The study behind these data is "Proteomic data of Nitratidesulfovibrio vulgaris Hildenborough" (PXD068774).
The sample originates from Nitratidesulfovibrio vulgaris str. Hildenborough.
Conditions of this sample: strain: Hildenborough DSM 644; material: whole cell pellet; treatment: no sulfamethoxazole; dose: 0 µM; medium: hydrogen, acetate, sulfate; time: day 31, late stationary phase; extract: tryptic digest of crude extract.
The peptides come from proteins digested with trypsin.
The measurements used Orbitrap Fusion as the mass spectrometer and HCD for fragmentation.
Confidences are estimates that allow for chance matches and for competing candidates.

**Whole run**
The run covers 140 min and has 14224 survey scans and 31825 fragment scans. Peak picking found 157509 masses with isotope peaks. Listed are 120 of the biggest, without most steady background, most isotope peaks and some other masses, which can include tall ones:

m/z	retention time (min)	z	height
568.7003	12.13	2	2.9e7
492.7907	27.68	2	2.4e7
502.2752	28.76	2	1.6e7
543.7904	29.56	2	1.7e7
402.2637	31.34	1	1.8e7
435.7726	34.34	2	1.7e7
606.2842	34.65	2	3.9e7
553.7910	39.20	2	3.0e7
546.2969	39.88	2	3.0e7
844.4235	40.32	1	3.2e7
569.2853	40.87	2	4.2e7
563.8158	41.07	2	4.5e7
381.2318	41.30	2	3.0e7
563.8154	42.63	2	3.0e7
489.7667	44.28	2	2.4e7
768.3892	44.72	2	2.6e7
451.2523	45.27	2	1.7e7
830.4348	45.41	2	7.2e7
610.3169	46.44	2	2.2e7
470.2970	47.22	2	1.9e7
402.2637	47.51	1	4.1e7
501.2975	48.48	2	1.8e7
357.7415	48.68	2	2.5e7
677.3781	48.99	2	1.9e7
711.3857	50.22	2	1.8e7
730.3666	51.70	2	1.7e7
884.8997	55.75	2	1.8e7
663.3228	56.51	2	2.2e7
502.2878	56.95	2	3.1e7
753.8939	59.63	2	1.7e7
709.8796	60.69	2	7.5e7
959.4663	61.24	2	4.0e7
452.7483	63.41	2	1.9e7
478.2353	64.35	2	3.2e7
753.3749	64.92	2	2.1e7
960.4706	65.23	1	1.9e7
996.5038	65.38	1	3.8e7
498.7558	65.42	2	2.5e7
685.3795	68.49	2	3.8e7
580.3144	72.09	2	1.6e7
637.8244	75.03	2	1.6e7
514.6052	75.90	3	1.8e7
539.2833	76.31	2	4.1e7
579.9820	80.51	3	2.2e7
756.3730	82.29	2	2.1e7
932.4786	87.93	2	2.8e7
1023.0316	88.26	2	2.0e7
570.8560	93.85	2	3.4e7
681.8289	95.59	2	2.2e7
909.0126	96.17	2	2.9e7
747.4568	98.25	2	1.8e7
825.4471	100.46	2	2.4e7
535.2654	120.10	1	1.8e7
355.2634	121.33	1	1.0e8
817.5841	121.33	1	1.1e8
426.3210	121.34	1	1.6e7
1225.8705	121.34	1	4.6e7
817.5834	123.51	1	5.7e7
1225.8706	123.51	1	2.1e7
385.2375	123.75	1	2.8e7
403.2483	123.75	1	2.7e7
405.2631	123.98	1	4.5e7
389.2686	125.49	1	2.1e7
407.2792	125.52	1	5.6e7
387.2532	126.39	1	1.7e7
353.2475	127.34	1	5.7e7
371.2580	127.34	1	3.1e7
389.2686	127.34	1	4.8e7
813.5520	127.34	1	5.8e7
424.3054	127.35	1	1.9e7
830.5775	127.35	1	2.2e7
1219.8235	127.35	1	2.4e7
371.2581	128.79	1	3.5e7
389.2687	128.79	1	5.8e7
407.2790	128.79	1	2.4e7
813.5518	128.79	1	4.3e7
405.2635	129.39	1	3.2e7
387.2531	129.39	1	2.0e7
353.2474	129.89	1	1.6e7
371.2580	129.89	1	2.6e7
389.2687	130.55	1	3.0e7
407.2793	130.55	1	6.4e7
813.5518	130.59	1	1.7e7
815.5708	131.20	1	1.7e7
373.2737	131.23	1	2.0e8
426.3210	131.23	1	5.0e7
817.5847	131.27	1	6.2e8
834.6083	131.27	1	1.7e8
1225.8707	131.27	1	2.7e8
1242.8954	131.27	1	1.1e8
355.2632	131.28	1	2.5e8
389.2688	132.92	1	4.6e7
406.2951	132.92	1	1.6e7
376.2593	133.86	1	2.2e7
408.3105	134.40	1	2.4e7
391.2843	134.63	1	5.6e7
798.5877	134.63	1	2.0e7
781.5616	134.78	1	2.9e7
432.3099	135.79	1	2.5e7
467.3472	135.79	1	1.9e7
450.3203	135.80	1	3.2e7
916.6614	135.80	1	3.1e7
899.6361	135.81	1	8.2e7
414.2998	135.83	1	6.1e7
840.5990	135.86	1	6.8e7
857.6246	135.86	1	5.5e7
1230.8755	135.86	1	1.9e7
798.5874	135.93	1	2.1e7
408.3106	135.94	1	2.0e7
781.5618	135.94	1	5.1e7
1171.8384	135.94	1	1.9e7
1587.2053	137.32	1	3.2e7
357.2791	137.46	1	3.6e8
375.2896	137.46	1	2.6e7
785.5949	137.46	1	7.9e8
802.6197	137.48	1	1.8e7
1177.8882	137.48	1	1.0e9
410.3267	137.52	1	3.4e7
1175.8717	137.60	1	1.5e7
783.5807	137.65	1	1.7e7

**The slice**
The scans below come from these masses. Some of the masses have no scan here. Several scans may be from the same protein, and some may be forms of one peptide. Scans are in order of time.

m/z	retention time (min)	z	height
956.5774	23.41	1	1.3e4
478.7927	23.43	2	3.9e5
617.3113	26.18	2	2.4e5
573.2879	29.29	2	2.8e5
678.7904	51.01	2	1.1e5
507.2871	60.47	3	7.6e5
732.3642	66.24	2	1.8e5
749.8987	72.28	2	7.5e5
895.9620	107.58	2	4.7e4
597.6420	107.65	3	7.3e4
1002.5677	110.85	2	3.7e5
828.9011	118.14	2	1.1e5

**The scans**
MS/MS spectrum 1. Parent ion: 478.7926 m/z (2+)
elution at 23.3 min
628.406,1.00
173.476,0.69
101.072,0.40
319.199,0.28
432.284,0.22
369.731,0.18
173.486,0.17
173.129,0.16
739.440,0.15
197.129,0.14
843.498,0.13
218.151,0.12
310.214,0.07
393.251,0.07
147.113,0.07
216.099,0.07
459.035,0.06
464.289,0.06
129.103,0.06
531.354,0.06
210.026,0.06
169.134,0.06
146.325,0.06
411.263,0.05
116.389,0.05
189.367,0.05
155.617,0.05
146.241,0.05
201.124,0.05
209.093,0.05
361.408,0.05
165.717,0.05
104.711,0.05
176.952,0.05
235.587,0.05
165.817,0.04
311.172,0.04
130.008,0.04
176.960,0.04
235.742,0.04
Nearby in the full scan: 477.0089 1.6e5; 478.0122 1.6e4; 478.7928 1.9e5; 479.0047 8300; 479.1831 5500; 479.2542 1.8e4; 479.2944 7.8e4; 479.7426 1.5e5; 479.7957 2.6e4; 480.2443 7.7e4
Ions assigned:
  101.072 immonium Q
  129.103 y1-18
  147.113 y1
  169.134 internal PV-28
  173.129 a2
  197.129 internal PV
  201.124 b2
  216.099 internal SQ
  218.151 y2
  310.214 internal PVI
  311.172 b3-18
  319.199 y3
  369.731 y7-18^2
  411.263 internal PVIT
  432.284 y4
  531.354 y5
  628.406 y6
  739.440 b7
  843.498 y8
Proposed peptide: LSQPVITAK - 99%
Source protein: Snf2 family protein (DVU_2085, Q72AB2)

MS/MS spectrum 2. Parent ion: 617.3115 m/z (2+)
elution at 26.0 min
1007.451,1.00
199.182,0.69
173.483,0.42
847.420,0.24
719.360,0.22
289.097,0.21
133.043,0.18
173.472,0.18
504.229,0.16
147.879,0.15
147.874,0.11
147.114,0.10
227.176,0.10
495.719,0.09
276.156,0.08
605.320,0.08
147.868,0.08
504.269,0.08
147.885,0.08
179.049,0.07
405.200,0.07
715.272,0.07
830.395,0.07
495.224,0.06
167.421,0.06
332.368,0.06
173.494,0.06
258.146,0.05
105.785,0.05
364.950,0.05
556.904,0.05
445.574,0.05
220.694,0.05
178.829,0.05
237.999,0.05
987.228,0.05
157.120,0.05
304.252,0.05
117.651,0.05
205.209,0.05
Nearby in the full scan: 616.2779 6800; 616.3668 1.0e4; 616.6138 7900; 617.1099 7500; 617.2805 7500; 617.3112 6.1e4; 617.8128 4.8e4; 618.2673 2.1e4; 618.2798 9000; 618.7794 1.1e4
Ions assigned:
  133.043 immonium C(cam)
  147.114 y1
  199.182 a2
  227.176 b2
  258.146 y2-18
  276.156 y2
  289.097 internal C(cam)Q
  405.200 y3
  495.224 y8-18^2
  495.719 y8-17^2
  504.229 y8^2
  504.269 y4
  605.320 y5
  719.360 y6
  830.395 y7-17
  847.420 y7
  1007.451 y8
Proposed peptide: LIC(cam)QNTVEEK - 99%
Source protein: Snf2 family protein (DVU_2085, Q72AB2)

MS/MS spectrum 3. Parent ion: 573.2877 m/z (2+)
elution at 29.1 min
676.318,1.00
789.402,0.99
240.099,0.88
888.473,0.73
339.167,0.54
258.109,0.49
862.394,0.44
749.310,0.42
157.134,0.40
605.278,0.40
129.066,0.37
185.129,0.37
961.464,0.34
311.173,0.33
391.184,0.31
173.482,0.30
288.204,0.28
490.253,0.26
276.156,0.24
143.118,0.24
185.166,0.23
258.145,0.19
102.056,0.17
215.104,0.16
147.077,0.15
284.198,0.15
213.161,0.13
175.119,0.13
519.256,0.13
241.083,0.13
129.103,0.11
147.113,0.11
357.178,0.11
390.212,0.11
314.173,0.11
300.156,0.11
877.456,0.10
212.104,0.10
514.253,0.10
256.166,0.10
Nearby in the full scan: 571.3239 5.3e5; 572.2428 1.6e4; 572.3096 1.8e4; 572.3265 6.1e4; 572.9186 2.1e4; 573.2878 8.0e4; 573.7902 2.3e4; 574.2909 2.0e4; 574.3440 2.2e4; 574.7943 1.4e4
Ions assigned:
  102.056 a1
  129.103 y1-18
  147.113 y1
  185.166 internal VL-28
  213.161 internal VL
  215.104 internal DV
  240.099 b2-18
  241.083 b2-17
  258.109 b2
  258.145 y2-18
  276.156 y2
  300.156 internal LAD
  339.167 b3-18
  357.178 b3
  391.184 y3
  490.253 y4
  605.278 y5
  676.318 y6
  789.402 y7
  888.473 y8
Proposed peptide: EQVLADVDEK - 99%
Source protein: Snf2 family protein (DVU_2085, Q72AB2)
Probably co-isolated: AIVIDDEGGTR/2 at m/z 573.29, with y1 175.119, b2 185.129, b3 284.198, y4 390.212, y5 519.256, y7 749.310, y8 862.394, y9 961.464

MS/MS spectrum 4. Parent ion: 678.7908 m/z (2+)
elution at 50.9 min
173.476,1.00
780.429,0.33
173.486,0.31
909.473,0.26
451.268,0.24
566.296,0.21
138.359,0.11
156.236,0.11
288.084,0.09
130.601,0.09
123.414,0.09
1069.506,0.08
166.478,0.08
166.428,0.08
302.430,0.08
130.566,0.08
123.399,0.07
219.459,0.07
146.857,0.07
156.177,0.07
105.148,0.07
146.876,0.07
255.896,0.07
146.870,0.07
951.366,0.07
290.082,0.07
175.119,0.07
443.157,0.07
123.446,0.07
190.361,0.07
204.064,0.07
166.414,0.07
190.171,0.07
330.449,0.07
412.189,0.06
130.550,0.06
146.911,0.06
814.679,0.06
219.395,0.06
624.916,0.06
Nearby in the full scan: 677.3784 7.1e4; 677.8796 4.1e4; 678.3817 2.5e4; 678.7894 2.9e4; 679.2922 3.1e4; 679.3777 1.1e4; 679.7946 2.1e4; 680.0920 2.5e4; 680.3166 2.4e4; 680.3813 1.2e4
Ions assigned:
  175.119 y1
  288.084 b3
  451.268 y3
  566.296 y4
  780.429 y6
  909.473 y7
  1069.506 y8
Proposed peptide: DGDC(cam)ETLDYLR - 99%
Source protein: Snf2 family protein (DVU_2085, Q72AB2)

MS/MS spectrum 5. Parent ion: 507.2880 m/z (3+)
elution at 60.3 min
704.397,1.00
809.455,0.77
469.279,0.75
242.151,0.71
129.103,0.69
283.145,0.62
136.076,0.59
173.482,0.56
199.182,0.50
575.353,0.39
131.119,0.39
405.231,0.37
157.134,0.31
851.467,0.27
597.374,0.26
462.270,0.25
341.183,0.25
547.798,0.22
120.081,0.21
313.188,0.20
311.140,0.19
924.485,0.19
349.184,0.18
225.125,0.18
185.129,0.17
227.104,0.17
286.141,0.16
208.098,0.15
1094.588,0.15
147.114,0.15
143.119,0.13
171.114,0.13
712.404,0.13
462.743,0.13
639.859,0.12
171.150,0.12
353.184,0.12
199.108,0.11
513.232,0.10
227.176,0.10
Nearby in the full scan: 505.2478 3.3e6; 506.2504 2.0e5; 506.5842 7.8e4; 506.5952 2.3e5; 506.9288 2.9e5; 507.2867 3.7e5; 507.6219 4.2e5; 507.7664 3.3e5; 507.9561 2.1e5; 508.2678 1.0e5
Ions assigned:
  129.103 y1-18
  147.114 y1
  225.125 b2-17
  242.151 b2
  286.141 internal GLD
  313.188 b3
  341.183 internal PDK
  405.231 y7^2
  462.743 y8^2
  469.279 y4
  547.798 y10^2
  597.374 y5
  639.859 y12^2
  712.404 y6
  809.455 y7
  924.485 y8
  1094.588 y10
Proposed peptide: LQALGLDPDKPPQK - 99%
Source protein: Snf2 family protein (DVU_2085, Q72AB2)
Probably co-isolated: YFELISSR/2 at m/z 507.77, with b2 311.140, y3 349.184, y4 462.270, y5 575.353, y6 704.397, y7 851.467

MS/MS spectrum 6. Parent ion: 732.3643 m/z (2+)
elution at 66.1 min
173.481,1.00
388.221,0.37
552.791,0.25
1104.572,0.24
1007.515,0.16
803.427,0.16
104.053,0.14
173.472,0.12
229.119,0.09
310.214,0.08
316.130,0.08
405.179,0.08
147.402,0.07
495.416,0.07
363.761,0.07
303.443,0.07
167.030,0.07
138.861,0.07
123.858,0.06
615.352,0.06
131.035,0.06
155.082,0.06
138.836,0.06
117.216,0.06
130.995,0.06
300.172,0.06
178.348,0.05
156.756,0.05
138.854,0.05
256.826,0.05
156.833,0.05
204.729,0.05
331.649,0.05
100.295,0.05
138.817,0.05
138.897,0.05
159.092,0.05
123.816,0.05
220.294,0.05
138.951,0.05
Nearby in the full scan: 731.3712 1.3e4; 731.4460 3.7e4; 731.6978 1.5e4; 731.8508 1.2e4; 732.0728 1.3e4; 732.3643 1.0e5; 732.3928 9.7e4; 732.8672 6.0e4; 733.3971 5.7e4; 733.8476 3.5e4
Ions assigned:
  104.053 immonium M
  229.119 b2
  388.221 y4
  552.791 y11^2
  615.352 y6
  803.427 y8
  1007.515 y10
  1104.572 y11
Proposed peptide: LDMPGFSTNLPSGK - 90%
Source protein: Snf2 family protein (DVU_2085, Q72AB2)

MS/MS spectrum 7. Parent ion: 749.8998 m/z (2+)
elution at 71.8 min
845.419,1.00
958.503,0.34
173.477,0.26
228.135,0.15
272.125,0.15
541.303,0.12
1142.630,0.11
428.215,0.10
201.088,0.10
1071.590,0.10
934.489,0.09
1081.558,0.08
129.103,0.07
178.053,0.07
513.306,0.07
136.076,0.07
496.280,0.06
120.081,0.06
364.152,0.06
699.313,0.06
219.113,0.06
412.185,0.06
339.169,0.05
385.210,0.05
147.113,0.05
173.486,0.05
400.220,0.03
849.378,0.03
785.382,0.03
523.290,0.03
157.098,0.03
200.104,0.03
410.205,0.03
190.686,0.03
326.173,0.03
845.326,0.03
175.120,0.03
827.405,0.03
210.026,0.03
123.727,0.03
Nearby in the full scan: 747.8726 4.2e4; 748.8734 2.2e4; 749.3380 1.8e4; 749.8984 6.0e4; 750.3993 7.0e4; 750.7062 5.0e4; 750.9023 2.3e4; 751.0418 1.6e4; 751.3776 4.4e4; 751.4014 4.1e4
Ions assigned:
  129.103 a2
  147.113 y1
  157.098 b2
  201.088 internal AE
  228.135 b3
  272.125 internal AEA
  339.169 b4-18
  385.210 internal AEAI
  400.220 a5
  410.205 b5-18
  412.185 internal PGQE
  428.215 b5
  513.306 a6
  523.290 b6-18
  541.303 b6
  699.313 internal PGQETW
  827.405 y7-18
  845.419 y7
  958.503 y8
  1071.590 y9
  1142.630 y10
Proposed peptide: GVAEAIIPGQETWK - 99%
Source protein: Snf2 family protein (DVU_2085, Q72AB2)

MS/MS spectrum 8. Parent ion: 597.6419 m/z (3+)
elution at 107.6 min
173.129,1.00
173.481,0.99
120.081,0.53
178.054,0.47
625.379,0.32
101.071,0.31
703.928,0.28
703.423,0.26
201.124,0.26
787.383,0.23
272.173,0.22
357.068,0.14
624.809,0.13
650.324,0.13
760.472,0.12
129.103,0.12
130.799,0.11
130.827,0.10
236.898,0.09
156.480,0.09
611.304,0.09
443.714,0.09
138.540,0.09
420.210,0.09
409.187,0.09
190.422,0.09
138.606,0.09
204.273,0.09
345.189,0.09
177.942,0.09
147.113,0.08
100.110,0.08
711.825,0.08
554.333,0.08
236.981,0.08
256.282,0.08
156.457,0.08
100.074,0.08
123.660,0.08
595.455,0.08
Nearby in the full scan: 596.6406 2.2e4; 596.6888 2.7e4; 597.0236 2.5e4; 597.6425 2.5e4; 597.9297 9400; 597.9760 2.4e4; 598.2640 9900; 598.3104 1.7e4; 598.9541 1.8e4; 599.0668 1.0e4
Ions assigned:
  101.071 immonium Q
  120.081 immonium F
  129.103 y1-18
  147.113 y1
  173.129 a2
  201.124 b2
  420.210 y4
  624.809 y11^2
  650.324 y6
  787.383 y7
Proposed peptide: TVQTLSFVQHMVESGK - 90%
Source protein: Snf2 family protein (DVU_2085, Q72AB2)

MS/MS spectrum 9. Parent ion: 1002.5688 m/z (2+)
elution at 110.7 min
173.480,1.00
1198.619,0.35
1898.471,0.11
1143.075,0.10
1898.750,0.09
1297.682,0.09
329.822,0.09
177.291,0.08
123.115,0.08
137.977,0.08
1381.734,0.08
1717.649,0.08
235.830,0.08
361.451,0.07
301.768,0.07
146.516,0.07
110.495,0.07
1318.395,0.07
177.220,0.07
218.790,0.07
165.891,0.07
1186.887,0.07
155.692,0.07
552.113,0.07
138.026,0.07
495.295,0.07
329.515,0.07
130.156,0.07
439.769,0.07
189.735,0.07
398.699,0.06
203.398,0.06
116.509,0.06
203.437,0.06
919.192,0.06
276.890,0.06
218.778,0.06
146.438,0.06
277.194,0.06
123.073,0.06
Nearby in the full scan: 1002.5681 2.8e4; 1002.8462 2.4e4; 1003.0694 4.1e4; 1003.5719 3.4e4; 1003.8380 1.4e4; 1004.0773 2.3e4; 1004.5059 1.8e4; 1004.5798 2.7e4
Ions assigned:
  495.295 b5
  1198.619 y10
  1297.682 y11
Proposed peptide: IGPNLIVVPTSVLPNWER - 60%
Source protein: Snf2 family protein (DVU_2085, Q72AB2), if the peptide is right

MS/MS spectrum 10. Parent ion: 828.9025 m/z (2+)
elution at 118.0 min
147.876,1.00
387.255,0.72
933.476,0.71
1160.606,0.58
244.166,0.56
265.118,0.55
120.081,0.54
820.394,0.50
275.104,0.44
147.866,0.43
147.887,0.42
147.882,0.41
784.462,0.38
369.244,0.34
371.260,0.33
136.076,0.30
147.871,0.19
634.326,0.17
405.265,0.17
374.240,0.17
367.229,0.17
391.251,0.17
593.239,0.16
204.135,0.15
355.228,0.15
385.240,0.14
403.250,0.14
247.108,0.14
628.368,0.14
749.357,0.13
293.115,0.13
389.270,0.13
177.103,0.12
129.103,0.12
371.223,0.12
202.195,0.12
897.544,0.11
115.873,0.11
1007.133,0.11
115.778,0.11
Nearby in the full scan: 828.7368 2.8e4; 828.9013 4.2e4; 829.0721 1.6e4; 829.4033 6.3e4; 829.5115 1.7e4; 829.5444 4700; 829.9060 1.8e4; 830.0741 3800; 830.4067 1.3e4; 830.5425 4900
Ions assigned:
  120.081 immonium F
  129.103 y1-18
  136.076 immonium Y
  204.135 y2
  265.118 a2
  275.104 b2-18
  293.115 b2
  374.240 y4
  593.239 b6-18
  634.326 y6
  749.357 y7
  820.394 y8
  933.476 y9
  1160.606 y12
Proposed peptide: EYGFGGILADEMGLGK - 99%
Source protein: Snf2 family protein (DVU_2085, Q72AB2)

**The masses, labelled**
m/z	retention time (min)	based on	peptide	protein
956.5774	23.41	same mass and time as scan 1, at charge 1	LSQPVITAK	Snf2 family protein (Q72AB2)
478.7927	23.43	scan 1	LSQPVITAK	Snf2 family protein (Q72AB2)
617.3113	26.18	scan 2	LIC(cam)QNTVEEK	Snf2 family protein (Q72AB2)
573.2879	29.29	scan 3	EQVLADVDEK	Snf2 family protein (Q72AB2)
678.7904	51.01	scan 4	DGDC(cam)ETLDYLR	Snf2 family protein (Q72AB2)
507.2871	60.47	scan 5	LQALGLDPDKPPQK	Snf2 family protein (Q72AB2)
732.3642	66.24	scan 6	LDMPGFSTNLPSGK	Snf2 family protein (Q72AB2)
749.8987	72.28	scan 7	GVAEAIIPGQETWK	Snf2 family protein (Q72AB2)
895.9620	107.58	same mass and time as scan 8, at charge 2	TVQTLSFVQHMVESGK	Snf2 family protein (Q72AB2)
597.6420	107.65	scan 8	TVQTLSFVQHMVESGK	Snf2 family protein (Q72AB2)
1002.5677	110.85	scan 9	IGPNLIVVPTSVLPNWER (uncertain)	Snf2 family protein (Q72AB2), if the peptide is right
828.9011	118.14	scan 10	EYGFGGILADEMGLGK	Snf2 family protein (Q72AB2)

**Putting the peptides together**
- Scans 1, 2, 3, 4, 5, 6, 7, 8 and 10: 9 peptides of Snf2 family protein (DVU_2085, Q72AB2). These scans cover residues 459-467, 528-541, 609-640, 782-792, 840-849, 877-890, 1010-1019 and 1029-1042 of its 1055 residues. Scan 9 may belong here too.